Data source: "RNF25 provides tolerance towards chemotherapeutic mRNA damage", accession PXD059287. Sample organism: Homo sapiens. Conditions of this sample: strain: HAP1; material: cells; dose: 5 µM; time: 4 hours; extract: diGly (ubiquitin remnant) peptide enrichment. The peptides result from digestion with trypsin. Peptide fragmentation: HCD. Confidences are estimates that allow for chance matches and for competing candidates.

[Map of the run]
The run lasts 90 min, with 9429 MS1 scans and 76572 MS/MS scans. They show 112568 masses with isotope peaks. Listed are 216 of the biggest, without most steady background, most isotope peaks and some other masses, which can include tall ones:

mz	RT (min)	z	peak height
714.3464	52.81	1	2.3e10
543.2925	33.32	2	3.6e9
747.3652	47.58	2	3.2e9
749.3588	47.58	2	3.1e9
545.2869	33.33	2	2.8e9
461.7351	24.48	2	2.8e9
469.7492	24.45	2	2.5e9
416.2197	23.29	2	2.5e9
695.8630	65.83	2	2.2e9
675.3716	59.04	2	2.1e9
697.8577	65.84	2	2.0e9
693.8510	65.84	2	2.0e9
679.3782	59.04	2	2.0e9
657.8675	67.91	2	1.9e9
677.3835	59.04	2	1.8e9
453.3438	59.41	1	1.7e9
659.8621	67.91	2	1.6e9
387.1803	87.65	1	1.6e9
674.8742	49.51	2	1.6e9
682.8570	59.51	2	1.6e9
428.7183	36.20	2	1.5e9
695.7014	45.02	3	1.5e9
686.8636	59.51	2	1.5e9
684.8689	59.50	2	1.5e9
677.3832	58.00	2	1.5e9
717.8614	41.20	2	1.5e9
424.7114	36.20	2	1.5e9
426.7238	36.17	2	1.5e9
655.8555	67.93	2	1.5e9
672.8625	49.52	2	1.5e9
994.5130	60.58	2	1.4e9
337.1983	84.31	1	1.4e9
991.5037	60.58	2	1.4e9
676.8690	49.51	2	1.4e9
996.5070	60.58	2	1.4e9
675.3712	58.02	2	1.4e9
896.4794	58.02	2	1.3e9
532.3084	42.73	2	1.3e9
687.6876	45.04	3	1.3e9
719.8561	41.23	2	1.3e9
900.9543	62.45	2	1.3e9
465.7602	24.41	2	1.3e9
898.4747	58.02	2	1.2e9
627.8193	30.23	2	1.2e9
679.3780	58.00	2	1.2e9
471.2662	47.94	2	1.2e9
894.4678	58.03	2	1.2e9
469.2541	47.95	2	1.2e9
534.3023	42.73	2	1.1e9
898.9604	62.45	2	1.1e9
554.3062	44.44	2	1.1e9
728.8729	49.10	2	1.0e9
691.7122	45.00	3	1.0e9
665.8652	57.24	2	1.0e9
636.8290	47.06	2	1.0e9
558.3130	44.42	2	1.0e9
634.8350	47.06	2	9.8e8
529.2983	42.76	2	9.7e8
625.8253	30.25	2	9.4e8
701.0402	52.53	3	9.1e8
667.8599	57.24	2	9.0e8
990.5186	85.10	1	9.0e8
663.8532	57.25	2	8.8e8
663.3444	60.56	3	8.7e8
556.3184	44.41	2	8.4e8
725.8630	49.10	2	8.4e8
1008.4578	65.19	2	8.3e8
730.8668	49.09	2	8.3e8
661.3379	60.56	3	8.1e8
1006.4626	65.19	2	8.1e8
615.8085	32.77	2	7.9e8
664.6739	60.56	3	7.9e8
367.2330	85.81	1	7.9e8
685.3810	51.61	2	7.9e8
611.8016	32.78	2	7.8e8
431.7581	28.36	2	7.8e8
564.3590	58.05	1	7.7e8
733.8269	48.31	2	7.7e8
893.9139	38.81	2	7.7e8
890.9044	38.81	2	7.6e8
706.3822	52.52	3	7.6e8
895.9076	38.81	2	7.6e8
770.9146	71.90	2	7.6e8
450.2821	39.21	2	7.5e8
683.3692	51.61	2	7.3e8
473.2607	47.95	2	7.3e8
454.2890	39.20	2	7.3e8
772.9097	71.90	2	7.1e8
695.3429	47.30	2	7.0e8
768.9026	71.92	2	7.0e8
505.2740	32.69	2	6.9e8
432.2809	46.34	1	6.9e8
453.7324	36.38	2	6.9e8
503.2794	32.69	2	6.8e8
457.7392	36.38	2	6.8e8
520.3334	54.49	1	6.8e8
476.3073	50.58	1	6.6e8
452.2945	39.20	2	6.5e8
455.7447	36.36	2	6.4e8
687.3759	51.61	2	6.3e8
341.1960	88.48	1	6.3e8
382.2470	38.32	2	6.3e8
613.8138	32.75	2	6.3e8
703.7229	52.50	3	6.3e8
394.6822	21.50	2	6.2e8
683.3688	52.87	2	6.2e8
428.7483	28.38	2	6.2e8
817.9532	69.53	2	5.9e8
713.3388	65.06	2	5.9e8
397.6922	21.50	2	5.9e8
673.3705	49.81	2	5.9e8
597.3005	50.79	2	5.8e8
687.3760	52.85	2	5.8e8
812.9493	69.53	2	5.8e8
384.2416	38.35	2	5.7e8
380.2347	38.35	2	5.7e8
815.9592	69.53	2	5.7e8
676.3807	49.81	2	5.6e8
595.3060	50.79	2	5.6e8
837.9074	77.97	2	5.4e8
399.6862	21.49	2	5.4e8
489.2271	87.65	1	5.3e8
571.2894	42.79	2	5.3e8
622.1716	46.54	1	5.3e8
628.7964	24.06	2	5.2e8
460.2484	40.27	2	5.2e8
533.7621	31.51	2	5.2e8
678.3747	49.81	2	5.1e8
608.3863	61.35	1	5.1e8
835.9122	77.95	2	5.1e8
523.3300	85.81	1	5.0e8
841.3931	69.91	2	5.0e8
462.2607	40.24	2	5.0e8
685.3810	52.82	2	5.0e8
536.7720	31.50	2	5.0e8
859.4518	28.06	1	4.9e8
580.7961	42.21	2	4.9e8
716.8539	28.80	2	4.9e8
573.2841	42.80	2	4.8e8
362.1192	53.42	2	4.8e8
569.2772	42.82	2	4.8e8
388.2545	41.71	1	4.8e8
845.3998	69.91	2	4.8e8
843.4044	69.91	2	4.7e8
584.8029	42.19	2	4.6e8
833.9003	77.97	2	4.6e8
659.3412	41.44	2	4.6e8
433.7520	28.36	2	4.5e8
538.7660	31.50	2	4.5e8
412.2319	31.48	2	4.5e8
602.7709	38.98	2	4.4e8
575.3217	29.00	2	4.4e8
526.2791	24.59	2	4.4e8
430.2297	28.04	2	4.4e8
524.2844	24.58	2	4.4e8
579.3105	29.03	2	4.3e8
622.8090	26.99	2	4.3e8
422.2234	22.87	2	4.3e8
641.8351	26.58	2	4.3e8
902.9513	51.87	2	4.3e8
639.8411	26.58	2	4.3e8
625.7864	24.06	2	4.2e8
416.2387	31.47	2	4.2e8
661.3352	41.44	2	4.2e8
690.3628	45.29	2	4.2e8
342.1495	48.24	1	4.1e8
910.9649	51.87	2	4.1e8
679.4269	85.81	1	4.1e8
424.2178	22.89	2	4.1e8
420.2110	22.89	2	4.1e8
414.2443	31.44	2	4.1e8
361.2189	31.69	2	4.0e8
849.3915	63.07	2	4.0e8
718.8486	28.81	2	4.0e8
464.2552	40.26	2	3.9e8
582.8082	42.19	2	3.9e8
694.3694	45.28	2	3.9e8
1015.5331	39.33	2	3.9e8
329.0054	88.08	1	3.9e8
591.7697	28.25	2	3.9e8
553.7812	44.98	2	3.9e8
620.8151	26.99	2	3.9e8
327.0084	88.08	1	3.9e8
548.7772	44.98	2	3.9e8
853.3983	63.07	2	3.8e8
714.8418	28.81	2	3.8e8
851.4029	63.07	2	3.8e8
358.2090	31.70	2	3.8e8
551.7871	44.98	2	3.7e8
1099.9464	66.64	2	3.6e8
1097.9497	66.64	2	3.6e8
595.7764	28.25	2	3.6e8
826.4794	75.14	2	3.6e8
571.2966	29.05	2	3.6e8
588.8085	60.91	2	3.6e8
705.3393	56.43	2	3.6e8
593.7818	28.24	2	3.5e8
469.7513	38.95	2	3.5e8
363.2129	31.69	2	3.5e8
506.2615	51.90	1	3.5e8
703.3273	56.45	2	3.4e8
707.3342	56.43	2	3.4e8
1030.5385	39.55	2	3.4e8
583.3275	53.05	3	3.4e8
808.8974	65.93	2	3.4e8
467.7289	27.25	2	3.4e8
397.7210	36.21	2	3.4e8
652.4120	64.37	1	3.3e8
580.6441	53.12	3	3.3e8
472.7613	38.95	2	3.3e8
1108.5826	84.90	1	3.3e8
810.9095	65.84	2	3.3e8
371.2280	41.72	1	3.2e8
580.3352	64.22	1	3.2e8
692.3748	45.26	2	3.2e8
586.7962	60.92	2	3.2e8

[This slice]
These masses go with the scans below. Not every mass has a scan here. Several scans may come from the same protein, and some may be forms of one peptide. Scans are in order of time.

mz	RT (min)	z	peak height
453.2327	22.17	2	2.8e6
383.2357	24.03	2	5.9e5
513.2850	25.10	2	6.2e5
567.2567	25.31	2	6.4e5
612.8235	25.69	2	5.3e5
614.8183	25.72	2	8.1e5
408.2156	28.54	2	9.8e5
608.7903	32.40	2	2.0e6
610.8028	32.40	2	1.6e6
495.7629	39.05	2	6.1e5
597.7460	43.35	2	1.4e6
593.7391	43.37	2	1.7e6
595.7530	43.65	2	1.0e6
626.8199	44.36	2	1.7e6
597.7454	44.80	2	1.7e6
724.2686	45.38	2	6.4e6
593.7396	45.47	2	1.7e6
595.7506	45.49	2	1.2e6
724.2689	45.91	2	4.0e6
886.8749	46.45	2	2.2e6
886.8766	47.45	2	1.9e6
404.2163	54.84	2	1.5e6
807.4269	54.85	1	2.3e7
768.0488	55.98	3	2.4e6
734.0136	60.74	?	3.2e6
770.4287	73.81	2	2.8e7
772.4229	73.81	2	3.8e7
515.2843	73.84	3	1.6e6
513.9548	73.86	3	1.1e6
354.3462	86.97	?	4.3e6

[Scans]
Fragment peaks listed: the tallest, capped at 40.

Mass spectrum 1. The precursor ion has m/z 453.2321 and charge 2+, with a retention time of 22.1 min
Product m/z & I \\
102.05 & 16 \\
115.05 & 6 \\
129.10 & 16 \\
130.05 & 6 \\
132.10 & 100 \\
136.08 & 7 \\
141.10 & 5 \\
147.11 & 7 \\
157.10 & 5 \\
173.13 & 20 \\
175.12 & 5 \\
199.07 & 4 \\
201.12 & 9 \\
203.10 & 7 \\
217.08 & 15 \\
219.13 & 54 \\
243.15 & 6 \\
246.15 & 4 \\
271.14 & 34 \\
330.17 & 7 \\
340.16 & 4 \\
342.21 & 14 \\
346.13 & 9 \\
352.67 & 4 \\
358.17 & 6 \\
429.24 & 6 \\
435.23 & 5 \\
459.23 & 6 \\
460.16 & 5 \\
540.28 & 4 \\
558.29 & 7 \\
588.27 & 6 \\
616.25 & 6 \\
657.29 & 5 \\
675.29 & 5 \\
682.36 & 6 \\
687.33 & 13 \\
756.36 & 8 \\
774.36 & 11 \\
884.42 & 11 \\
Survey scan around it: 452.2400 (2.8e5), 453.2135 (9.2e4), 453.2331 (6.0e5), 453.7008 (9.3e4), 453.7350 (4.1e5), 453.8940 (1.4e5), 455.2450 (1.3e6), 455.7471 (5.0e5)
Assignments: 132.10: y1 | 219.13: y2 | 102.05: imm. E | 217.08: int SE | 342.21: b2 | 687.33: b5 | 774.36: b6 | 201.12: y2-H2O | 346.13: int SEE | 756.36: b6-H2O | 558.29: b4 | 588.27: int K[GG]SEE | 429.24: b3 | 540.28: b4-H2O | 199.07: int SE-H2O
Call: VK[GG]SEESL
Match probability: 80%

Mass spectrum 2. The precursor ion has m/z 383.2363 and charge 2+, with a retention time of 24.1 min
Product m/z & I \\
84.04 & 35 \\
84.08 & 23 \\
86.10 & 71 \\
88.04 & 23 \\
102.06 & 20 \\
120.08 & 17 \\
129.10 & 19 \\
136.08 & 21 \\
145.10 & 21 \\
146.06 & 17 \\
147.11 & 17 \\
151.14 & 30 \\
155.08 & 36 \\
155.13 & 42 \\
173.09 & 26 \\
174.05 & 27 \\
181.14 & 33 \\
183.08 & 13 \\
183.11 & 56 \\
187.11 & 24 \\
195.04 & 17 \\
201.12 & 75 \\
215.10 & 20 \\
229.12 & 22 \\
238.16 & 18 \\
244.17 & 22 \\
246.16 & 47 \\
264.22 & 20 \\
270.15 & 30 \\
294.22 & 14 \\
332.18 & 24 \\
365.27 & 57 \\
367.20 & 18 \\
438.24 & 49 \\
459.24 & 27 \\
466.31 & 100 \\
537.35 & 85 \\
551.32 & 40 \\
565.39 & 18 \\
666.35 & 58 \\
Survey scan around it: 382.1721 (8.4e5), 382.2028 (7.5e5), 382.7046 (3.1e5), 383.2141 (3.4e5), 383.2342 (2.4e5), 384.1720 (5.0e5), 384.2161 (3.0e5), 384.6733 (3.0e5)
Assignments: 466.31: y4 | 86.10: imm. L/I | 365.27: y3 | 155.13: y1 | 84.04: imm. E-H2O | 173.09: a2 | 102.06: a1 | 565.39: y5 | 183.08: b2-H2O
Call: EAVTIPK[Label:13C(6)15N(2)]
Match probability: 95%

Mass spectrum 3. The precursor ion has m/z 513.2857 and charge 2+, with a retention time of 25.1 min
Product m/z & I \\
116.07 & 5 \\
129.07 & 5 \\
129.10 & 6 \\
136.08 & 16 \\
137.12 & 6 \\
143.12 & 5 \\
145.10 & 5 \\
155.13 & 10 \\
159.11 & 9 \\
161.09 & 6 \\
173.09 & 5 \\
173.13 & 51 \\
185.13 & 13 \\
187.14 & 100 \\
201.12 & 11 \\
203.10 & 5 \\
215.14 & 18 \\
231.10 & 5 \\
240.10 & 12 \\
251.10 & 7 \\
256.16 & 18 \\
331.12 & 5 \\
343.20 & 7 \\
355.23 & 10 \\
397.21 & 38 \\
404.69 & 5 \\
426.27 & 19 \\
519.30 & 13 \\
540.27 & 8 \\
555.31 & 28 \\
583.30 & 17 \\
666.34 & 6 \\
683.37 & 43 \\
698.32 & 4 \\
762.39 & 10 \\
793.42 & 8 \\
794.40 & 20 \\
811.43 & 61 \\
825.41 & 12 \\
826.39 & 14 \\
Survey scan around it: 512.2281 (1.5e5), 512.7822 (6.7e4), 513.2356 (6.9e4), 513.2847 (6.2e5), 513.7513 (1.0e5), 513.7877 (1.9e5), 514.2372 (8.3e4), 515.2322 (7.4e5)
Assignments: 187.14: a2 | 811.43: y7 | 683.37: y6 | 397.21: y7-H2O++ | 555.31: y5 | 794.40: y7-NH3 | 426.27: y4 | 256.16: y2 | 215.14: b2 | 185.13: y1 | 355.23: y3 | 793.42: y7-H2O | 343.20: b3 | 666.34: y6-NH3
Call: TLQQEAVAR[Label:13C(6)15N(4)]
Match probability: 99%

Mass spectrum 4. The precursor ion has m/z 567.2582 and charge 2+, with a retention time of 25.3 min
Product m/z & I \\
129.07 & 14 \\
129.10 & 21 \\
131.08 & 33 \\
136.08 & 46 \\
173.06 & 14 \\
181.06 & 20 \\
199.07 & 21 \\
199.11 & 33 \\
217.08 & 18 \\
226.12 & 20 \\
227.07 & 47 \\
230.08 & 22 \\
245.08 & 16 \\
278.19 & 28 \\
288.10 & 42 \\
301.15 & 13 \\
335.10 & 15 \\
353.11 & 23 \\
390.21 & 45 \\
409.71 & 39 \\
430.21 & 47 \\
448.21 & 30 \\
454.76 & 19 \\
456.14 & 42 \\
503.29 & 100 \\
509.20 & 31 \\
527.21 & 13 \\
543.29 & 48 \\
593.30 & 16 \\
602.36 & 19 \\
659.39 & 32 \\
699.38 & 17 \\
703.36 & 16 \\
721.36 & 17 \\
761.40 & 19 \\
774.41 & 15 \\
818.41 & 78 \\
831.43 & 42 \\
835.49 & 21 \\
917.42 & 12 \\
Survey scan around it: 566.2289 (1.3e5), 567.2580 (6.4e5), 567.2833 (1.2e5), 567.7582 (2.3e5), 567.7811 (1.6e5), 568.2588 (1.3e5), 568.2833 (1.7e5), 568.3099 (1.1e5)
Assignments: 818.41: y7 | 288.10: a2 | 409.71: y7++ | 278.19: y2 | 721.36: y6 | 593.30: y5
Call: SC[+125.0477]PQEEGPR[+6.0201]
Match probability: 50%

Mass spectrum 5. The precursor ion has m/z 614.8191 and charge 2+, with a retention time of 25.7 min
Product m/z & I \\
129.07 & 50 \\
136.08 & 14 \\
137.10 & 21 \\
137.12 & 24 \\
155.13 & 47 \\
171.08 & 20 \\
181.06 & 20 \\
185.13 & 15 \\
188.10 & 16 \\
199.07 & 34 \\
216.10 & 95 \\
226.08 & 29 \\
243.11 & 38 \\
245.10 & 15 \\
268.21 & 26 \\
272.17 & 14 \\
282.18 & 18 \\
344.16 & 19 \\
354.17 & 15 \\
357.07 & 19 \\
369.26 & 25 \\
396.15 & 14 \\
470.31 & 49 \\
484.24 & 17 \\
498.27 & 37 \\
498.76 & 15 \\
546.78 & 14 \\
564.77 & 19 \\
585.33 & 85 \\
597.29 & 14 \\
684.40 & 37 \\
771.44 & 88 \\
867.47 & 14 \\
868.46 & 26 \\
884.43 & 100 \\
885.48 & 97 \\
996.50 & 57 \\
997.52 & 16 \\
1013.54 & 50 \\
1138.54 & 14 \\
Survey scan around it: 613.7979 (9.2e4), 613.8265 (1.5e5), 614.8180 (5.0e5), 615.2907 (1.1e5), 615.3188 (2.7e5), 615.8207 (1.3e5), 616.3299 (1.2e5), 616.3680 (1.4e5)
Assignments: 885.48: y8 | 216.10: b2 | 771.44: y7 | 585.33: y5 | 996.50: y9-NH3 | 1013.54: y9 | 470.31: y4 | 155.13: y1 | 243.11: int NQ | 684.40: y6 | 498.27: y9-H2O++ | 199.07: b2-NH3 | 868.46: y8-NH3 | 268.21: y2 | 369.26: y3 | 137.12: y1-H2O | 344.16: b3 | 188.10: a2 | 867.47: y8-H2O
Call: TNQNSVDTTLK[Label:13C(6)15N(2)]
Match probability: 99%

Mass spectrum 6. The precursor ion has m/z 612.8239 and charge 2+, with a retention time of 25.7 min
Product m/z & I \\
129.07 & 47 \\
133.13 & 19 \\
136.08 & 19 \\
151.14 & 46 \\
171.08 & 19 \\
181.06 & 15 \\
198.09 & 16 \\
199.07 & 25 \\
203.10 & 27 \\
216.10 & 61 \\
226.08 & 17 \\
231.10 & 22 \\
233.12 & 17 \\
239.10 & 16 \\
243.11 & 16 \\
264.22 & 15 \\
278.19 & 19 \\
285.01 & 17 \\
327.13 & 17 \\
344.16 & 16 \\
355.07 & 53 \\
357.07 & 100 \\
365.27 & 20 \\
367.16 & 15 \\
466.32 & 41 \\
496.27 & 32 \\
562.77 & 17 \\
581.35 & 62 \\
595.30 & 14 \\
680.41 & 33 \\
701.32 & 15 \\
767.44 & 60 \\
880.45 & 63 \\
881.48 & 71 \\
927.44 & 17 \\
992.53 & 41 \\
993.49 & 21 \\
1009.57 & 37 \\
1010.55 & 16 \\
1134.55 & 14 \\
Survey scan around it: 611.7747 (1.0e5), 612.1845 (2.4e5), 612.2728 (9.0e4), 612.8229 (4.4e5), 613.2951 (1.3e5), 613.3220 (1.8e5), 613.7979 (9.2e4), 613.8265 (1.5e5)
Against scan 5, the neutral mass is about 3.99 Da lighter. The peaks in common include scan 5's b2 and b3. Moved by the same mass: scan 5's y1 to 151.14, y2 to 264.22, y3 to 365.27, y4 to 466.32, y6 to 680.41.
Assignments: 881.48: y8 | 216.10: b2 | 767.44: y7 | 151.14: y1 | 992.53: y9-NH3 | 466.32: y4 | 680.41: y6 | 496.27: y9-H2O++ | 203.10: int TT | 199.07: b2-NH3 | 365.27: y3 | 133.13: y1-H2O | 327.13: b3-NH3 | 243.11: int NQ | 344.16: b3 | 198.09: b2-H2O | 264.22: y2
Call: TNQNSVDTTLK[Label:2H(4)]
Match probability: 99%

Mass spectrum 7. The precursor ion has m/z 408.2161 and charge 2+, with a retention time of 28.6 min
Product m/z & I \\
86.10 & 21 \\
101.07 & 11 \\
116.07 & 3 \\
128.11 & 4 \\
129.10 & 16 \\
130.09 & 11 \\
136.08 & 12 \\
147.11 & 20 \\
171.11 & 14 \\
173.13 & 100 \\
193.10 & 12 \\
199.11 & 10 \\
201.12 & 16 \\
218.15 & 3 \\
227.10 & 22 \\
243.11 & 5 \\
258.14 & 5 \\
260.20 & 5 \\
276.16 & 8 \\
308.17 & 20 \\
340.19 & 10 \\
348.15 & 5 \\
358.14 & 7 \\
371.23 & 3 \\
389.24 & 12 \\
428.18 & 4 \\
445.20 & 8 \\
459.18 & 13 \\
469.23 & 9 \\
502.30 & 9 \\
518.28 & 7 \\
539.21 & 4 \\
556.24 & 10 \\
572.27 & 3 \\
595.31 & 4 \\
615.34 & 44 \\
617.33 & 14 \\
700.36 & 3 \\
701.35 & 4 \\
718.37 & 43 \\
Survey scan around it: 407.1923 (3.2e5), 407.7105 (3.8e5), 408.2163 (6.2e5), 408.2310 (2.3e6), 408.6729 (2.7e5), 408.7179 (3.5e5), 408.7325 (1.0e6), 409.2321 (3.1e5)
Assignments: 86.10: imm. L/I | 147.11: y1 | 129.10: y1-H2O | 171.11: a2 | 617.33: y5 | 101.07: imm. Q | 130.09: y1-NH3 | 199.11: b2 | 502.30: y4
Call: TPDQLNK
Match probability: 65%
Competing matches: PTDQLNK, probability 10%; TPDQNLK, probability 10%
The peaks leave doubt about the order of one residue pair.

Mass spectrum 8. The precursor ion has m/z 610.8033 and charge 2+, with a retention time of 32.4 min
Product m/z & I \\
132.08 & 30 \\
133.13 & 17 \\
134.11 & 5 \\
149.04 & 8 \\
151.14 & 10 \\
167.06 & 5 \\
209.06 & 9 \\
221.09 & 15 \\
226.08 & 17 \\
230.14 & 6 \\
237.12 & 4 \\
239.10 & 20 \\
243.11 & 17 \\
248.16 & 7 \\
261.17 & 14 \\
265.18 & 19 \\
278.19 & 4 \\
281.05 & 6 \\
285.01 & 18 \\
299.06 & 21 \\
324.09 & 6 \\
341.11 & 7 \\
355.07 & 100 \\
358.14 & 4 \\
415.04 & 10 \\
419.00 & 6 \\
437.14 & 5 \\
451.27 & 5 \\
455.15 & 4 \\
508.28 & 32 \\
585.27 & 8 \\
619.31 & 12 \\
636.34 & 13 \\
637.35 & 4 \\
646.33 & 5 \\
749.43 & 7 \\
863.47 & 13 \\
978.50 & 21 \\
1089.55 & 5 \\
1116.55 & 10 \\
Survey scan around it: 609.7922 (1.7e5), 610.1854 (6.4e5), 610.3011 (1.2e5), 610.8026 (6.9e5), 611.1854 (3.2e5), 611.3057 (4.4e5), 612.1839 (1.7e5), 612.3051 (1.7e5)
Assignments: 508.28: y4 | 978.50: y8 | 265.18: y2 | 243.11: b2 | 133.13: y1-H2O | 226.08: b2-NH3 | 863.47: y7 | 636.34: y5 | 619.31: y5-NH3 | 151.14: y1 | 585.27: b5 | 248.16: y2-NH3 | 749.43: y6 | 341.11: b3-NH3 | 134.11: y1-NH3 | 451.27: y3 | 358.14: b3 | 455.15: b4-NH3
Call: NQDNLQGWNK[Label:2H(4)]
Match probability: 99%

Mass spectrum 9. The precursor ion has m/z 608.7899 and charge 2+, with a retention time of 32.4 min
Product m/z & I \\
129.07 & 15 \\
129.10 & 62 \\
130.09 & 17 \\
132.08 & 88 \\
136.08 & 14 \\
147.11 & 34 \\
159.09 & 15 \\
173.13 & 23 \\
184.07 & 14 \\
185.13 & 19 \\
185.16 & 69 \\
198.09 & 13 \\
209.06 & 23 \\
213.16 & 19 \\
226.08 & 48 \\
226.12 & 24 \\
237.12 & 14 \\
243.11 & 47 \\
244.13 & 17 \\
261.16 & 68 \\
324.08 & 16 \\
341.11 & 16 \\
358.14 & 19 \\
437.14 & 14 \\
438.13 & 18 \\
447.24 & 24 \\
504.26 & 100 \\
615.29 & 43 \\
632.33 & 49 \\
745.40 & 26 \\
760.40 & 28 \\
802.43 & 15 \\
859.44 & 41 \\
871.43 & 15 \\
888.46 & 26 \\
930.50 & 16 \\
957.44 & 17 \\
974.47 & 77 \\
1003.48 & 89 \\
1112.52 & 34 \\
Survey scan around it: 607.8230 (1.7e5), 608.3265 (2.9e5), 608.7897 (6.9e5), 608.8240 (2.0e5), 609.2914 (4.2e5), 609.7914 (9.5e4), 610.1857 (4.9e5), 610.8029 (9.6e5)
Compared with scan 8, the neutral mass is about 4.03 Da lighter. Recurring here: scan 8's b2 and b3. Moved by the same mass: that scan's y1 to 147.11, y2 to 261.16, y3 to 447.24, y4 to 504.26, y5 to 632.33.
Assignments: 504.26: y4 | 974.47: y8 | 261.16: y2 | 129.10: y1-H2O | 632.33: y5 | 226.08: b2-NH3 | 243.11: b2 | 615.29: y5-NH3 | 859.44: y7 | 147.11: y1 | 745.40: y6 | 447.24: y3 | 358.14: b3 | 130.09: y1-NH3 | 957.44: y8-NH3 | 244.13: y2-NH3 | 341.11: b3-NH3 | 159.09: imm. W
Call: NQDNLQGWNK
Match probability: 99%

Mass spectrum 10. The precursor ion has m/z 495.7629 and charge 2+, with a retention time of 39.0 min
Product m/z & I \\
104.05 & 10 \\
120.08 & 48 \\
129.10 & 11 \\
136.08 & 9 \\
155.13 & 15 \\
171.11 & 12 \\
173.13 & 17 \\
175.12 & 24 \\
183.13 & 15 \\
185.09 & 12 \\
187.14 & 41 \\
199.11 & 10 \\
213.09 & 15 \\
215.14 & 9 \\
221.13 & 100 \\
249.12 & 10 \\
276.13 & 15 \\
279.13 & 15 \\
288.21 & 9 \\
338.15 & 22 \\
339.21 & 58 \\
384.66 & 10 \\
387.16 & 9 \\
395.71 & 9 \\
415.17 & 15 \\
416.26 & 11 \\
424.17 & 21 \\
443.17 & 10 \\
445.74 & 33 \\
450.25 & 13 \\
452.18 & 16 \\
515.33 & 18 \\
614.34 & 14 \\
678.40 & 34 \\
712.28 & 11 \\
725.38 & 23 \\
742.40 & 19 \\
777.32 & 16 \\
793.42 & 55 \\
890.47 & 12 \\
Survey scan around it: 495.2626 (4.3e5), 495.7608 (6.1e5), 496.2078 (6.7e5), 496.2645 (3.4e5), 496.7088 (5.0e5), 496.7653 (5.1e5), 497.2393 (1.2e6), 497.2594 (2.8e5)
Assignments: 221.13: a2 | 339.21: y3 | 120.08: imm. F | 725.38: y6-NH3 | 742.40: y6 | 155.13: y1 | 614.34: y5 | 450.25: y4-NH3 | 249.12: b2
Call: TFQFQPSK[Label:13C(6)15N(2)]
Match probability: 98%

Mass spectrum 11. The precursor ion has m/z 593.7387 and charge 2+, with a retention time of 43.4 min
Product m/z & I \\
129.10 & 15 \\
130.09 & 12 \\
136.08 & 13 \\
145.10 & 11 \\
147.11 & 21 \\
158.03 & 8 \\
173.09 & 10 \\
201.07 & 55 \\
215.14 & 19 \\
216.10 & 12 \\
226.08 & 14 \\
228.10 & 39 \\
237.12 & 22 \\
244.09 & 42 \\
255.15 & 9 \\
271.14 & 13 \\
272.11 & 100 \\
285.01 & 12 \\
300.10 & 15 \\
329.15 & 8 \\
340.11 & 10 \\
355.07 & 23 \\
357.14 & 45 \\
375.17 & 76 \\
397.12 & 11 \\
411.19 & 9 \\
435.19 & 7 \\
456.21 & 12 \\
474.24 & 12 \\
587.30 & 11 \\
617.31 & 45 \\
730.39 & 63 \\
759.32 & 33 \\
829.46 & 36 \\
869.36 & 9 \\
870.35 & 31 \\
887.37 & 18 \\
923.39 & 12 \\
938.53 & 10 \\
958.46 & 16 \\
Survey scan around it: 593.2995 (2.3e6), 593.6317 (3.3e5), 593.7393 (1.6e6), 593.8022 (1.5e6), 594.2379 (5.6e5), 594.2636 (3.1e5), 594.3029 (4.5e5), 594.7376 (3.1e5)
Assignments: 272.11: a2 | 375.17: y2 | 201.07: a1 | 759.32: y5 | 870.35: y6-NH3 | 147.11: y1 | 887.37: y6 | 129.10: y1-H2O | 300.10: b2 | 474.24: y3 | 130.09: y1-NH3
Call: C[+125.0477]AQGC[+125.0477]VC[+125.0477]K
Match probability: 90%

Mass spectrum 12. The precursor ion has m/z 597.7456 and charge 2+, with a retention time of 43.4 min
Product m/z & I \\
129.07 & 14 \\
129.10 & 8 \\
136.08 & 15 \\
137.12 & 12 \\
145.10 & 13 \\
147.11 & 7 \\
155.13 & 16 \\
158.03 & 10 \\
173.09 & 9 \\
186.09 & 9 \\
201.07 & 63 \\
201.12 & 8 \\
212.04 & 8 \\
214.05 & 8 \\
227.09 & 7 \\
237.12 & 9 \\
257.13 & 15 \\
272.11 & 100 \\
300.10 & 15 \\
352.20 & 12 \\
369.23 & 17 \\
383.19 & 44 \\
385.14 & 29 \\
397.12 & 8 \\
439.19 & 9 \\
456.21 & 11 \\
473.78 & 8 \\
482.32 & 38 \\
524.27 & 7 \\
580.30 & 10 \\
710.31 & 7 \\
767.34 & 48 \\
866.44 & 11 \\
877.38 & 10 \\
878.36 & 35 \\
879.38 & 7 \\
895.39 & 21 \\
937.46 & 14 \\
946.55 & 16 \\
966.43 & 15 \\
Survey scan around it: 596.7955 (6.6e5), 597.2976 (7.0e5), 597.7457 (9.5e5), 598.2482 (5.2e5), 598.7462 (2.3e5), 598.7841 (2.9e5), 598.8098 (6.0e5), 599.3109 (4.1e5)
Relative to scan 11, the neutral mass is about 8.01 Da heavier. Recurring here: that scan's b2. Moved by the same mass: scan 11's y1 to 155.13, y2 to 383.19, y5 to 767.34, y6 to 895.39.
Assignments: 272.11: a2 | 201.07: a1 | 767.34: y5 | 383.19: y2 | 878.36: y6-NH3 | 895.39: y6 | 155.13: y1 | 966.43: y7 | 300.10: b2 | 257.13: int AQG | 137.12: y1-H2O | 186.09: int QG | 710.31: y4
Call: C[+125.0477]AQGC[+125.0477]VC[+125.0477]K[+8.0142]
Match probability: 90%

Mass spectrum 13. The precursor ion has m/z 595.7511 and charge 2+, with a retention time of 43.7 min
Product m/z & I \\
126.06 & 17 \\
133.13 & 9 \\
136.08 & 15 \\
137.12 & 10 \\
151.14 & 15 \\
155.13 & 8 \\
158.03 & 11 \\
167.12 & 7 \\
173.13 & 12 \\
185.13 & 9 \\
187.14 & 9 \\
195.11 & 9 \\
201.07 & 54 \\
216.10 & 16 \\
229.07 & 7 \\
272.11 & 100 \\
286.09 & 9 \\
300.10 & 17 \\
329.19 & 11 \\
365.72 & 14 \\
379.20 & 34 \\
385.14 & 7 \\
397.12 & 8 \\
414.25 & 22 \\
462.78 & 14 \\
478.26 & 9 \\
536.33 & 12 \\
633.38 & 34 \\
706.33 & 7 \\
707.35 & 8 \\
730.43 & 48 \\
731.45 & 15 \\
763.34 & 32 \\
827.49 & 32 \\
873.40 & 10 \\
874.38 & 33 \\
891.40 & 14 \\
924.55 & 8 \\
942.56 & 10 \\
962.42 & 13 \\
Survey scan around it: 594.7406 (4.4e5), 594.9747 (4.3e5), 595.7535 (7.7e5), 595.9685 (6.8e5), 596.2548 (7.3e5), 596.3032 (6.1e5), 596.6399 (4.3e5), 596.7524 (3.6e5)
Relative to scan 11, this peptide measures about 4.02 Da heavier. Recurring here: that scan's b2. Shifted by that mass: scan 11's y1 to 151.14, y2 to 379.20, y3 to 478.26, y5 to 763.34, y6 to 891.40.
Assignments: 272.11: a2 | 201.07: a1 | 379.20: y2 | 874.38: y6-NH3 | 763.34: y5 | 300.10: b2 | 151.14: y1 | 891.40: y6 | 962.42: y7 | 133.13: y1-H2O | 478.26: y3 | 286.09: int GC[+125.0477] | 706.33: y4
Call: C[+125.0477]AQGC[+125.0477]VC[+125.0477]K[+4.0251]
Match probability: 90%

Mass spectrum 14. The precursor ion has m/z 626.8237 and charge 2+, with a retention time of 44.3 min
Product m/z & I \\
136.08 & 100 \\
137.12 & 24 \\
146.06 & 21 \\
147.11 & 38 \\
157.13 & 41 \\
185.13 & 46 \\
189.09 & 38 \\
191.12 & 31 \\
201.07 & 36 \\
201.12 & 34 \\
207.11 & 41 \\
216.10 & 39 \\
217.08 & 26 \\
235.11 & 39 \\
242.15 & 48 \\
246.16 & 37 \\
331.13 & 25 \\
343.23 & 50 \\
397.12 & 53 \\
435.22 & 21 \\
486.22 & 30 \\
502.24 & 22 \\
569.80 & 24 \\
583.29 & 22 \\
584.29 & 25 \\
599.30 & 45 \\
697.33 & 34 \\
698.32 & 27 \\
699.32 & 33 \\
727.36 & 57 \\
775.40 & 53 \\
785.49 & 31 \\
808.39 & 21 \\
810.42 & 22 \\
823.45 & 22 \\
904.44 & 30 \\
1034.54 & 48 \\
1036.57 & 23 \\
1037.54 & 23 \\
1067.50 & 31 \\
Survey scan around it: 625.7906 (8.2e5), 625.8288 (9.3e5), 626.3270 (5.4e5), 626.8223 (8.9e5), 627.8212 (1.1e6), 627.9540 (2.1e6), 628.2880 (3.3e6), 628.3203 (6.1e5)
Assignments: 397.12: b3 | 343.23: y3 | 147.11: y1 | 785.49: y6
Call: [-17.0265]-QGC[+125.0477]ASK[+114.0429]LPVK
Match probability: 90%

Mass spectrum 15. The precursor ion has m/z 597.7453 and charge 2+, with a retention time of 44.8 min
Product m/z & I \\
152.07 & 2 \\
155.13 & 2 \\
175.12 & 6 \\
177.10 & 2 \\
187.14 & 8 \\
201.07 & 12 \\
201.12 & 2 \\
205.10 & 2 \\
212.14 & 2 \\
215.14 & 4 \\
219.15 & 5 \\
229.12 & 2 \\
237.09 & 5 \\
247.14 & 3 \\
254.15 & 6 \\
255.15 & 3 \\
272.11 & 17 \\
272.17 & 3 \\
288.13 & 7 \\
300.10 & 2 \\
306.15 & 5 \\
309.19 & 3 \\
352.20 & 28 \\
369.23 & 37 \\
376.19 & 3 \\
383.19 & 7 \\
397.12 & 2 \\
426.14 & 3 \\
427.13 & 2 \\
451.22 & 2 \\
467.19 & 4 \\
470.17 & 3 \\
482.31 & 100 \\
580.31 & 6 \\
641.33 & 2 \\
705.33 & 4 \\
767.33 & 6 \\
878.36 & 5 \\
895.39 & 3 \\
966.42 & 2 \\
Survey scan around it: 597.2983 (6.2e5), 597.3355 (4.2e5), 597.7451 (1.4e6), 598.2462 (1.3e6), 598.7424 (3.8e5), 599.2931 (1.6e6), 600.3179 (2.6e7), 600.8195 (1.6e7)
Same precursor as scan 12. Recurring here: scan 12's b2, y1, y2, y5, y6 and y7.
Assignments: 272.11: a2 | 201.07: a1 | 383.19: y2 | 767.33: y5 | 878.36: y6-NH3 | 895.39: y6 | 966.42: y7 | 300.10: b2 | 155.13: y1
Call: C[+125.0477]AQGC[+125.0477]VC[+125.0477]K[+8.0142]
Match probability: 85%

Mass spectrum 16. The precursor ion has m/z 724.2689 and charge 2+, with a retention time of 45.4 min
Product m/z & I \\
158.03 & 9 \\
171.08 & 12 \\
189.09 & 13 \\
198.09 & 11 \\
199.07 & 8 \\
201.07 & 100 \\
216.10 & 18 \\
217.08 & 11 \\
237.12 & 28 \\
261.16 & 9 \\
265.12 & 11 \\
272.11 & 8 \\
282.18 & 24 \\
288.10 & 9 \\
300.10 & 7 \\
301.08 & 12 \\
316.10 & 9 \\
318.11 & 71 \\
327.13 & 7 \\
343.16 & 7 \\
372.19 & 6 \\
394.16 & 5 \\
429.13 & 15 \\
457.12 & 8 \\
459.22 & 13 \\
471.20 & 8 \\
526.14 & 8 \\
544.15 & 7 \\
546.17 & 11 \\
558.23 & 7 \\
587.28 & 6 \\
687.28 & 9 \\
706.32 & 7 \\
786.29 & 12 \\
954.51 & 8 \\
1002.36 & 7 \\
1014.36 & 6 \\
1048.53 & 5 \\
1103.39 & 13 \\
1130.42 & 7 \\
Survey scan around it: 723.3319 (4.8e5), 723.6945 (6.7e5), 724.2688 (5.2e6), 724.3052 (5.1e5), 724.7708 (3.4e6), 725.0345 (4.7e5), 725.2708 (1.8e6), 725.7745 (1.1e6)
Assignments: 318.11: y2 | 216.10: b3 | 459.22: int SEK[+114.0429] | 1103.39: y6 | 786.29: int K[+114.0429]C[+125.0477]SC[+125.0477] | 198.09: b3-H2O | 546.17: y3 | 687.28: int SEK[+114.0429]C[+125.0477] | 526.14: int C[+125.0477]SC[+125.0477]-H2O | 327.13: b4-H2O | 558.23: int K[+114.0429]C[+125.0477]S | 300.10: y2-H2O | 1130.42: b8 | 544.15: int C[+125.0477]SC[+125.0477] | 587.28: b5
Call: GASEK[+114.0429]C[+125.0477]SC[+125.0477]C[+125.0477]A
Match probability: 90%

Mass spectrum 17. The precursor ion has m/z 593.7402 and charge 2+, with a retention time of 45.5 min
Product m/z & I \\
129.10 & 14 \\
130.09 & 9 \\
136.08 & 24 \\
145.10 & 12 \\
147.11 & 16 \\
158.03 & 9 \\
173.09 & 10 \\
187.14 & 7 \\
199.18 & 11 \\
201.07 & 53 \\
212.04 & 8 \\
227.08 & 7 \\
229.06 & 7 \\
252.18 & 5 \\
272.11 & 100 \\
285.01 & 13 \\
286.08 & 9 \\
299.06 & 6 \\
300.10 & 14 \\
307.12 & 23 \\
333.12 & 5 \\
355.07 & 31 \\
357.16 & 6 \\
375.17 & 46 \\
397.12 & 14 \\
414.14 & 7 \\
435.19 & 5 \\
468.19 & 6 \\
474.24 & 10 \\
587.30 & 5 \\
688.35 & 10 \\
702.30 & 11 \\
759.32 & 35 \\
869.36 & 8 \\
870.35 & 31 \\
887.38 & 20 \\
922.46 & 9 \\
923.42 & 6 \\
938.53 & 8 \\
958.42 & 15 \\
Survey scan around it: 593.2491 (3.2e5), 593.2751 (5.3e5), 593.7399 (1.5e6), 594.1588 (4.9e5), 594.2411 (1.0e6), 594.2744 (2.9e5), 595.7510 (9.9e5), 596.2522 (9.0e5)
Same precursor as scan 11, but 2 min later. Shared peaks include that scan's b2, y1, y2, y3, y5 and y6.
Assignments: 272.11: a2 | 201.07: a1 | 375.17: y2 | 759.32: y5 | 870.35: y6-NH3 | 887.38: y6 | 147.11: y1 | 958.42: y7 | 129.10: y1-H2O | 300.10: b2 | 702.30: y4 | 474.24: y3 | 130.09: y1-NH3 | 286.08: int GC[+125.0477] | 414.14: int QGC[+125.0477] | 357.16: y2-H2O
Call: C[+125.0477]AQGC[+125.0477]VC[+125.0477]K
Match probability: 90%

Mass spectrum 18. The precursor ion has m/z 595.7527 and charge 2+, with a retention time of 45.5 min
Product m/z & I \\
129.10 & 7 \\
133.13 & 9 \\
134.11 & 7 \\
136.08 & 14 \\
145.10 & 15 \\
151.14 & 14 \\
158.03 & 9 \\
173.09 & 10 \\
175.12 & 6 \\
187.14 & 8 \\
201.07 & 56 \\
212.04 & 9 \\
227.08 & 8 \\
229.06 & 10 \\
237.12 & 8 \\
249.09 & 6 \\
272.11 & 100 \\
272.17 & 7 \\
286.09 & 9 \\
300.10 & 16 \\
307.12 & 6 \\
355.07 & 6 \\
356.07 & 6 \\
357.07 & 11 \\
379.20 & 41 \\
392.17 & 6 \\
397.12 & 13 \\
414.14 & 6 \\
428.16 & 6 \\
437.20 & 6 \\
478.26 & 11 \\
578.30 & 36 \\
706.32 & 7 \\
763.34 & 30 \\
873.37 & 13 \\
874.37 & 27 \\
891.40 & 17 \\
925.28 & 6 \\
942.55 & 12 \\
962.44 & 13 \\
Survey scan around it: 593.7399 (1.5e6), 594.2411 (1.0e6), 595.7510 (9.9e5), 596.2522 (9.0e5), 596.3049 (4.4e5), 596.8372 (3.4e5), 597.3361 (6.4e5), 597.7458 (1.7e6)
The same precursor as scan 13, but 2 min later. Recurring here: that scan's b2, y1, y2, y3, y4, y5, y6 and y7.
Assignments: 272.11: a2 | 201.07: a1 | 379.20: y2 | 763.34: y5 | 874.37: y6-NH3 | 891.40: y6 | 300.10: b2 | 151.14: y1 | 962.44: y7 | 478.26: y3 | 133.13: y1-H2O | 286.09: int GC[+125.0477] | 706.32: y4 | 134.11: y1-NH3 | 414.14: int QGC[+125.0477] | 428.16: b3
Call: C[+125.0477]AQGC[+125.0477]VC[+125.0477]K[+4.0251]
Match probability: 90%

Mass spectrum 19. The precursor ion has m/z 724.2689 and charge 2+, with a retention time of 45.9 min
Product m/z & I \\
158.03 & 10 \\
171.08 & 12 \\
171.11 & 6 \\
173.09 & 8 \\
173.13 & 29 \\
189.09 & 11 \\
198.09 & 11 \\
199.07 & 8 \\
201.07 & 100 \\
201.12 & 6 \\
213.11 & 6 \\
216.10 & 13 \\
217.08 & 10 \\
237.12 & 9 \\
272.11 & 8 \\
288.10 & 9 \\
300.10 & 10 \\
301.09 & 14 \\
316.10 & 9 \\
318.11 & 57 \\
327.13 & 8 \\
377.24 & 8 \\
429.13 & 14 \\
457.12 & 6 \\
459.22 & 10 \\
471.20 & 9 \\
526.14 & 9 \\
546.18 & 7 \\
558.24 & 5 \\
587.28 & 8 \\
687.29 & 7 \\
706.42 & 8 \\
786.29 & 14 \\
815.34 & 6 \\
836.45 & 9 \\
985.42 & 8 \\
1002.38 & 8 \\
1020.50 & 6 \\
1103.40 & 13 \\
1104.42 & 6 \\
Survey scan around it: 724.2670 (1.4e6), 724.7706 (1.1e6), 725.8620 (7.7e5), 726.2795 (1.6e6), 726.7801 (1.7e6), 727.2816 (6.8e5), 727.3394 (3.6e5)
Same precursor as scan 16 and at about the same time. Recurring here: that scan's b3, b5, y2, y3 and y6.
Assignments: 318.11: y2 | 216.10: b3 | 1103.40: y6 | 198.09: b3-H2O | 459.22: int SEK[+114.0429] | 300.10: y2-H2O | 327.13: b4-H2O | 587.28: b5 | 546.18: y3 | 815.34: b6 | 558.24: int K[+114.0429]C[+125.0477]S
Call: GASEK[+114.0429]C[+125.0477]SC[+125.0477]C[+125.0477]A
Match probability: 90%

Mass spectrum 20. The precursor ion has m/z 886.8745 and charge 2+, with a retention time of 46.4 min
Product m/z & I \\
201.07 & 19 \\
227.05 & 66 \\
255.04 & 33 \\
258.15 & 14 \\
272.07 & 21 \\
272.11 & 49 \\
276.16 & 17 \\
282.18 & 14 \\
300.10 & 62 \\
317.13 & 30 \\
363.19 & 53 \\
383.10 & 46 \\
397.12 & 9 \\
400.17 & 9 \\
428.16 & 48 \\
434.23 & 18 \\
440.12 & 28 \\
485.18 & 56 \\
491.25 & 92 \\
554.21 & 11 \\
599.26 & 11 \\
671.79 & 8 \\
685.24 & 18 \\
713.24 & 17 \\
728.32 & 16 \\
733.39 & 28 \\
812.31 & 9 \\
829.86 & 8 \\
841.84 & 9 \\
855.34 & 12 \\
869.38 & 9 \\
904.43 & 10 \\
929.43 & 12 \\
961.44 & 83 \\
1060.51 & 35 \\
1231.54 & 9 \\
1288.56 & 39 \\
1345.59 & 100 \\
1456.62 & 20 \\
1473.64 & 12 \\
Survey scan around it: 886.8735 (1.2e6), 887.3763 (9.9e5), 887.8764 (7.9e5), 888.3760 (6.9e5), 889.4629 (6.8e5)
Relative to scan 17, this peptide measures about 586.27 Da heavier. Recurring here: scan 17's b2. Moved by the same mass: scan 17's y1 to 733.39 (y6 here), y2 to 961.44 (y7 here), y3 to 1060.51 (y8 here), y4 to 1288.56 (y9 here), y5 to 1345.59 (y10 here).
Assignments: 1345.59: y10 | 491.25: y5 | 961.44: y7 | 300.10: b2 | 485.18: b4 | 363.19: y3 | 272.11: a2 | 428.16: b3 | 1288.56: y9 | 1060.51: y8 | 733.39: y6 | 1456.62: y11-NH3 | 201.07: a1 | 434.23: y4 | 685.24: a5 | 713.24: b5 | 276.16: y2 | 728.32: y11-H2O++ | 258.15: y2-H2O | 1473.64: y11 | 599.26: int C[+125.0477]K[+114.0429]GA | 812.31: b6 | 400.17: a3
Call: C[+125.0477]AQGC[+125.0477]VC[+125.0477]K[+114.0429]GASEK
Match probability: 90%

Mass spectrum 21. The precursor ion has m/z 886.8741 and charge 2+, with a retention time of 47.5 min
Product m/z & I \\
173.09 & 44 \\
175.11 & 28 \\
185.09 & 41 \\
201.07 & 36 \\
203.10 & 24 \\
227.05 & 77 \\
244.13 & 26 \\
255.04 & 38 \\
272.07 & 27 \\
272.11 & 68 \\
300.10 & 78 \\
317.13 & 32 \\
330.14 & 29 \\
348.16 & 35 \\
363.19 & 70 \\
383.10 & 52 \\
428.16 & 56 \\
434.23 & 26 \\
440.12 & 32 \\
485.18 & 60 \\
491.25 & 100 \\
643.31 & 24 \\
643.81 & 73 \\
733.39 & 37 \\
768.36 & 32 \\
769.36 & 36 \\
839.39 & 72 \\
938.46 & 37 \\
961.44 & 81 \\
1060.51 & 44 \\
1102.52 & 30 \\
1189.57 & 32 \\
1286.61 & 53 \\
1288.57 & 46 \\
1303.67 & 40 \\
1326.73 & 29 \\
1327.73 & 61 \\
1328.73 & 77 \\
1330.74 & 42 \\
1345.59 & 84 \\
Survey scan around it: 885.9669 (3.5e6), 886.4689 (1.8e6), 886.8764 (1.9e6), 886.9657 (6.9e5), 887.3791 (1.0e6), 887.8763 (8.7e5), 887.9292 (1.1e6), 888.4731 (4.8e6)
Same precursor as scan 20. Shared peaks include scan 20's y3, y4, y5, y6, y7, y8, y9 and y10.
Assignments: 491.25: y5 | 1345.59: y10 | 961.44: y7 | 300.10: b2 | 363.19: y3 | 272.11: a2 | 485.18: b4 | 428.16: b3 | 1288.57: y9 | 1060.51: y8 | 733.39: y6 | 201.07: a1 | 434.23: y4
Call: C[+125.0477]AQGC[+125.0477]VC[+125.0477]K[+114.0429]GASEK
Match probability: 90%

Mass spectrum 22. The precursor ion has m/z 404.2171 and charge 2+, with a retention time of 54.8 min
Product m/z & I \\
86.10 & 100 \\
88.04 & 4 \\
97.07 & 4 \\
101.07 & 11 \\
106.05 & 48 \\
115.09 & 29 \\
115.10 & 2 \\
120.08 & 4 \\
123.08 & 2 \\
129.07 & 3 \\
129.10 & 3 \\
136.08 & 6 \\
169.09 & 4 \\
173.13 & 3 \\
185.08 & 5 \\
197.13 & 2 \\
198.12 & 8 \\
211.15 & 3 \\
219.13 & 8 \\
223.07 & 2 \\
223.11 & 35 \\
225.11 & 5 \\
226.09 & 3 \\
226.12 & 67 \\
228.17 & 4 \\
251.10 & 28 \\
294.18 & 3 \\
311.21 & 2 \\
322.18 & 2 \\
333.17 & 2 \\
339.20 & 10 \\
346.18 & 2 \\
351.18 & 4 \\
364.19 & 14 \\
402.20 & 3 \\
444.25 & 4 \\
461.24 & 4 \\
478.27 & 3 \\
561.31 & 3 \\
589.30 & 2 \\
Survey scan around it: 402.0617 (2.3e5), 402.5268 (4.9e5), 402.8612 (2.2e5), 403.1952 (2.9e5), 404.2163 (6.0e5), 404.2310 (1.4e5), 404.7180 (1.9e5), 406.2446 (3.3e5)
Assignments: 86.10: imm. L/I | 226.12: int PQ | 106.05: y1 | 223.11: a2 | 251.10: b2 | 364.19: b3 | 101.07: imm. Q | 339.20: int LPQ | 198.12: int PQ-CO | 219.13: y2 | 136.08: imm. Y | 461.24: b4 | 444.25: y4 | 88.04: y1-H2O | 561.31: a5 | 211.15: int LP | 589.30: b5 | 346.18: b3-H2O
Call: SYLPQIS
Match probability: 95%

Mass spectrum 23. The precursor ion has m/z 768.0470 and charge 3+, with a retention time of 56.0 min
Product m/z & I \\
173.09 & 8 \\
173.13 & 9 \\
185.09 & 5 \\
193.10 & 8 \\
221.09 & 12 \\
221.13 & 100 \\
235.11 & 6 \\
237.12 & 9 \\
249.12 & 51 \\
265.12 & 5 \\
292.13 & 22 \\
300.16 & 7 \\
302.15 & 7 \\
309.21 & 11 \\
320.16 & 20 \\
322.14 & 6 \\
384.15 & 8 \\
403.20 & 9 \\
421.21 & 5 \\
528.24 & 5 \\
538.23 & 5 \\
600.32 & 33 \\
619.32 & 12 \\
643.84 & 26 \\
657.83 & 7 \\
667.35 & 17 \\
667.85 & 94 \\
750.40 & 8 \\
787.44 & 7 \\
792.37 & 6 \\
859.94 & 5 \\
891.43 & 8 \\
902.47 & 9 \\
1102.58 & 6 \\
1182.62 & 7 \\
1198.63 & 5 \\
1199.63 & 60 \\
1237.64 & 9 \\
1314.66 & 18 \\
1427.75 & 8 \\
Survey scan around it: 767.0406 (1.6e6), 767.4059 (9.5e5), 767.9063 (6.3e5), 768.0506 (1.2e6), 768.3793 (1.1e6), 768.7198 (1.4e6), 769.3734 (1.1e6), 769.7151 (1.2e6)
Assignments: 221.13: a2 | 1199.63: y11 | 249.12: b2 | 600.32: y11++ | 292.13: int GYA | 320.16: b3 | 1314.66: y12 | 221.09: int YG | 309.21: y3 | 902.47: y8 | 403.20: b4-H2O | 237.12: int TY-CO | 193.10: int YG-CO | 1427.75: y13 | 384.15: int YGY | 173.09: int AT | 302.15: b3-H2O | 787.44: y7 | 300.16: int ALD | 657.83: y12++ | 1182.62: y11-NH3 | 322.14: int TYG | 1102.58: y10 | 235.11: int YA | 421.21: b4 | 859.94: y16++ | 185.09: int PS | 265.12: int TY
Call: TFATYGYALDPSLDNHQVSAK[Label:2H(4)]
Match probability: 99%

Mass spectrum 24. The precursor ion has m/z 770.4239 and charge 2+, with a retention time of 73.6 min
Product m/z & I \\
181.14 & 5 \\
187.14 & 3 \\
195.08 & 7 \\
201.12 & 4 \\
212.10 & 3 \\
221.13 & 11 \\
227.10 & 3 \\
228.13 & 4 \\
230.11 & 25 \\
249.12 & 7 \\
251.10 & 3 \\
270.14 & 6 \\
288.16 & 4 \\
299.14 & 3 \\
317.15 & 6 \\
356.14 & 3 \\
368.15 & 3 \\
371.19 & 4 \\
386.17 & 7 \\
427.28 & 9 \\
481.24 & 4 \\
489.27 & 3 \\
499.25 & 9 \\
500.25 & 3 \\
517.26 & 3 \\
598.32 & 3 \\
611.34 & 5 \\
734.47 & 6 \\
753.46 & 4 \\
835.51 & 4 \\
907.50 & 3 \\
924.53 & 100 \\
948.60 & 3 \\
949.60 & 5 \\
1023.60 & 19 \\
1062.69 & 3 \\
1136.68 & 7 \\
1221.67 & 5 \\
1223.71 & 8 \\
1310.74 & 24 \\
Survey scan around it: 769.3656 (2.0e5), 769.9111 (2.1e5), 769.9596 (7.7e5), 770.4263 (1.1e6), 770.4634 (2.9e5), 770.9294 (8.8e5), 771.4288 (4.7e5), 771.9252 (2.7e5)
Assignments: 924.53: y8 | 230.11: b2 | 1310.74: y12 | 1023.60: y9 | 427.28: y3 | 499.25: b5-H2O | 1223.71: y11 | 386.17: b4-H2O | 1136.68: y10 | 270.14: int SSL-H2O | 317.15: b3 | 181.14: y1 | 288.16: int SSL | 201.12: int SL | 517.26: b5 | 598.32: b6-H2O | 489.27: a5 | 907.50: y8-NH3 | 299.14: b3-H2O | 212.10: b2-H2O
Call: TQSSLVPALTDFVR[Label:13C(6)]
Match probability: 99%

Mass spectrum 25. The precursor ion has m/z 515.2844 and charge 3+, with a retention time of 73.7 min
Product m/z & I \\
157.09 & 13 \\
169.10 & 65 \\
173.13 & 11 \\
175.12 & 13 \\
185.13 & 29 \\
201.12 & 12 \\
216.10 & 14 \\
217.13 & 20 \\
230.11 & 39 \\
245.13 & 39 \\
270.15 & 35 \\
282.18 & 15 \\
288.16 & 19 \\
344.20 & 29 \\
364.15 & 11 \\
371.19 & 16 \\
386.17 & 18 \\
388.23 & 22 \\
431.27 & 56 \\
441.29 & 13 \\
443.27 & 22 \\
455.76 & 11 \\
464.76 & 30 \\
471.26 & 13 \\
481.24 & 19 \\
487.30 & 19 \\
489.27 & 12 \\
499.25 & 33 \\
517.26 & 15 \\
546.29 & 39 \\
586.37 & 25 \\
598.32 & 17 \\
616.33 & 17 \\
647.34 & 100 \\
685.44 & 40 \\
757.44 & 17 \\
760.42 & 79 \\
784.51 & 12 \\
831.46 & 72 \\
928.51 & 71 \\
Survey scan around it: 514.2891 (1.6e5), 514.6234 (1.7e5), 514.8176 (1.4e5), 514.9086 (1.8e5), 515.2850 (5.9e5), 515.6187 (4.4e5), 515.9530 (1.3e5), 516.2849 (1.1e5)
Compared with scan 24, the neutral mass is about 4.00 Da heavier. The peaks in common include scan 24's b2 and b5. Shifted by that mass: that scan's y3 to 431.27, y8 to 928.51.
Assignments: 647.34: y5 | 760.42: y6 | 831.46: y7 | 928.51: y8 | 169.10: int PA | 431.27: y3 | 230.11: b2 | 546.29: y4 | 270.15: int SSL-H2O | 499.25: b5-H2O | 464.76: y8++ | 185.13: y1 | 288.16: int SSL | 386.17: b4-H2O | 616.33: b6 | 598.32: b6-H2O | 282.18: int PAL | 517.26: b5 | 216.10: int QS | 201.12: int SL | 489.27: a5 | 173.13: int SL-CO | 455.76: y8-H2O++ | 364.15: int TDF
Call: TQSSLVPALTDFVR[Label:13C(6)15N(4)]
Match probability: 99%

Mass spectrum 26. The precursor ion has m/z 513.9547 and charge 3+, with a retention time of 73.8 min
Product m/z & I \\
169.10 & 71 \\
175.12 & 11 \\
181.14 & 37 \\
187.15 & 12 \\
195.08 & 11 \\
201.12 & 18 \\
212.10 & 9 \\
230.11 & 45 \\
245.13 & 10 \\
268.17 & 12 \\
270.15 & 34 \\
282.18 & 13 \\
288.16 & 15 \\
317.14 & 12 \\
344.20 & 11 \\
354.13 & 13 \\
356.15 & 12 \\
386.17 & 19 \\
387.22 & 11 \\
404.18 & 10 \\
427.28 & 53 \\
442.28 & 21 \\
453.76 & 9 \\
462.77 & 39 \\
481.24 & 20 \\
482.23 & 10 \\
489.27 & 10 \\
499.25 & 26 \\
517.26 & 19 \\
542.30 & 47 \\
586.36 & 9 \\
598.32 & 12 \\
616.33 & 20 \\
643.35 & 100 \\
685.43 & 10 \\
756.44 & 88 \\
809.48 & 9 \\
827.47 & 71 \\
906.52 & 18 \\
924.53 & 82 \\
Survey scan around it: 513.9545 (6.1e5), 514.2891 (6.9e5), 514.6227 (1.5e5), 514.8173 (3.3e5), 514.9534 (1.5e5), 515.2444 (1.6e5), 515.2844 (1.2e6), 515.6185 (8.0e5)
Same neutral mass as scan 24, at another charge and at about the same time. Shared peaks include that scan's b2, b3, b5, y1, y3 and y8.
Assignments: 643.35: y5 | 756.44: y6 | 924.53: y8 | 827.47: y7 | 169.10: int PA | 427.28: y3 | 542.30: y4 | 230.11: b2 | 462.77: y8++ | 181.14: y1 | 270.15: int SSL-H2O | 499.25: b5-H2O | 616.33: b6 | 517.26: b5 | 386.17: b4-H2O | 906.52: y8-H2O | 201.12: int SL | 288.16: int SSL | 282.18: int PAL | 598.32: b6-H2O | 317.14: b3 | 387.22: int SSLV | 404.18: b4 | 212.10: b2-H2O | 453.76: y8-H2O++
Call: TQSSLVPALTDFVR[Label:13C(6)]
Match probability: 99%

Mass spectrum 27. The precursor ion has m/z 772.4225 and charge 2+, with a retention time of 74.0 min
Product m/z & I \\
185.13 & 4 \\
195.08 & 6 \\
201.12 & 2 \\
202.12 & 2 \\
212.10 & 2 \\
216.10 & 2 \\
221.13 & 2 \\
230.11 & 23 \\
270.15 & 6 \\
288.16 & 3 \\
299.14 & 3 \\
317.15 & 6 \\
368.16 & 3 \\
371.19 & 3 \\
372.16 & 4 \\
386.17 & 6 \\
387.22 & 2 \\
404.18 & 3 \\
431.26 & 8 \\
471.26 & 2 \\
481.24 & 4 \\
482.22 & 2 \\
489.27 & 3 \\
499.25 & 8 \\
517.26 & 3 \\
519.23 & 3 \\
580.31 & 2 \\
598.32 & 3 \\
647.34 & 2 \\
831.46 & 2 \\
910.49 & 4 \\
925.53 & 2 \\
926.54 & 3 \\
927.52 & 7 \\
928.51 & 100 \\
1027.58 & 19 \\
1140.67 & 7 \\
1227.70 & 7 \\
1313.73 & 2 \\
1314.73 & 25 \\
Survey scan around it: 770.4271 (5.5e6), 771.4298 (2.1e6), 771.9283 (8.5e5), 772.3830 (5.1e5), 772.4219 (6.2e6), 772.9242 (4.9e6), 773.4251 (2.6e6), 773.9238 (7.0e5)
The same neutral mass as scan 25, at another charge and at about the same time. Recurring here: scan 25's b2, b5, y1, y3, y5, y7 and y8.
Assignments: 928.51: y8 | 1314.73: y12 | 230.11: b2 | 1027.58: y9 | 431.26: y3 | 499.25: b5-H2O | 1227.70: y11 | 1140.67: y10 | 270.15: int SSL-H2O | 386.17: b4-H2O | 317.15: b3 | 185.13: y1 | 517.26: b5 | 288.16: int SSL | 404.18: b4 | 598.32: b6-H2O | 489.27: a5 | 299.14: b3-H2O | 831.46: y7 | 201.12: int SL | 387.22: int SSLV | 202.12: a2 | 212.10: b2-H2O | 647.34: y5 | 216.10: int QS
Call: TQSSLVPALTDFVR[Label:13C(6)15N(4)]
Match probability: 99%

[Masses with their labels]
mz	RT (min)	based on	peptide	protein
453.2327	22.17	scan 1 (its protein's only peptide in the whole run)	VK[GG]SEESL (uncertain)	SPRTN, if the peptide is right (rests on one peptide)
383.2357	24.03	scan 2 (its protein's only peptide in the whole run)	EAVTIPK[Label:13C(6)15N(2)]	GSDMA (rests on one peptide)
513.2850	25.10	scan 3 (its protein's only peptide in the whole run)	TLQQEAVAR[Label:13C(6)15N(4)]	OSBPL5 (rests on one peptide)
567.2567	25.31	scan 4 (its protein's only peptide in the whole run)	SC[+125.0477]PQEEGPR[+6.0201] (only a guess)	SMTN, if the peptide is right (rests on one peptide)
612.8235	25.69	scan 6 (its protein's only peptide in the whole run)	TNQNSVDTTLK[Label:2H(4)]	ZYG11B (rests on one peptide)
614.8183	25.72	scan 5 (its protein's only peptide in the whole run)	TNQNSVDTTLK[Label:13C(6)15N(2)]	ZYG11B (rests on one peptide)
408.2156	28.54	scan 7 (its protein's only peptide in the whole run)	TPDQLNK (uncertain)	THAP12, if the peptide is right (rests on one peptide)
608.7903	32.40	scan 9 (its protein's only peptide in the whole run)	NQDNLQGWNK	CMPK1 (rests on one peptide)
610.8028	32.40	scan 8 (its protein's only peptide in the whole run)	NQDNLQGWNK[Label:2H(4)]	CMPK1 (rests on one peptide)
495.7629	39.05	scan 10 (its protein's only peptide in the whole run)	TFQFQPSK[Label:13C(6)15N(2)]	SCARB1 (rests on one peptide)
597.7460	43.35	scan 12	C[+125.0477]AQGC[+125.0477]VC[+125.0477]K[+8.0142]	MT1E (or a close relative)
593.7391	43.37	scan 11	C[+125.0477]AQGC[+125.0477]VC[+125.0477]K	MT1E (or a close relative)
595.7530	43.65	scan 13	C[+125.0477]AQGC[+125.0477]VC[+125.0477]K[+4.0251]	MT1E (or a close relative)
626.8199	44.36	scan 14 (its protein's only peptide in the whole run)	[-17.0265]-QGC[+125.0477]ASK[+114.0429]LPVK	TYRO3 (rests on one peptide)
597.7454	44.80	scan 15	C[+125.0477]AQGC[+125.0477]VC[+125.0477]K[+8.0142]	MT1E (or a close relative)
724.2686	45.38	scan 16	GASEK[+114.0429]C[+125.0477]SC[+125.0477]C[+125.0477]A	MT1E (or a close relative)
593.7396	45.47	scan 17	C[+125.0477]AQGC[+125.0477]VC[+125.0477]K	MT1E (or a close relative)
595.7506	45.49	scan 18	C[+125.0477]AQGC[+125.0477]VC[+125.0477]K[+4.0251]	MT1E (or a close relative)
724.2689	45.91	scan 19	GASEK[+114.0429]C[+125.0477]SC[+125.0477]C[+125.0477]A	MT1E (or a close relative)
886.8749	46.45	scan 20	C[+125.0477]AQGC[+125.0477]VC[+125.0477]K[+114.0429]GASEK	MT1E (or a close relative)
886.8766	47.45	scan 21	C[+125.0477]AQGC[+125.0477]VC[+125.0477]K[+114.0429]GASEK	MT1E (or a close relative)
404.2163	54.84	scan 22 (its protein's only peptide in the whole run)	SYLPQIS	MYG1 (rests on one peptide)
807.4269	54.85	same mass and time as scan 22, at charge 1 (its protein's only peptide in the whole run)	SYLPQIS	MYG1 (rests on one peptide)
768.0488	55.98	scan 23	TFATYGYALDPSLDNHQVSAK[Label:2H(4)]	CDC40
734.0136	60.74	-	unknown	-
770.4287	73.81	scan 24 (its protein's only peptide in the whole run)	TQSSLVPALTDFVR[Label:13C(6)]	CUTA (rests on one peptide)
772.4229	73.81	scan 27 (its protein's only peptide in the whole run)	TQSSLVPALTDFVR[Label:13C(6)15N(4)]	CUTA (rests on one peptide)
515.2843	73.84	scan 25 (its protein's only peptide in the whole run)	TQSSLVPALTDFVR[Label:13C(6)15N(4)]	CUTA (rests on one peptide)
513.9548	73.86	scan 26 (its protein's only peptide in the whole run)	TQSSLVPALTDFVR[Label:13C(6)]	CUTA (rests on one peptide)
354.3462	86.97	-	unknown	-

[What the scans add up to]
- Scans 11, 12, 13, 15, 16, 17, 18, 19, 20 and 21: 3 peptides of Metallothionein-1E (MT1E, P04732). These scans cover residues 44-61 of its 61 residues. Each could also come from a close relative.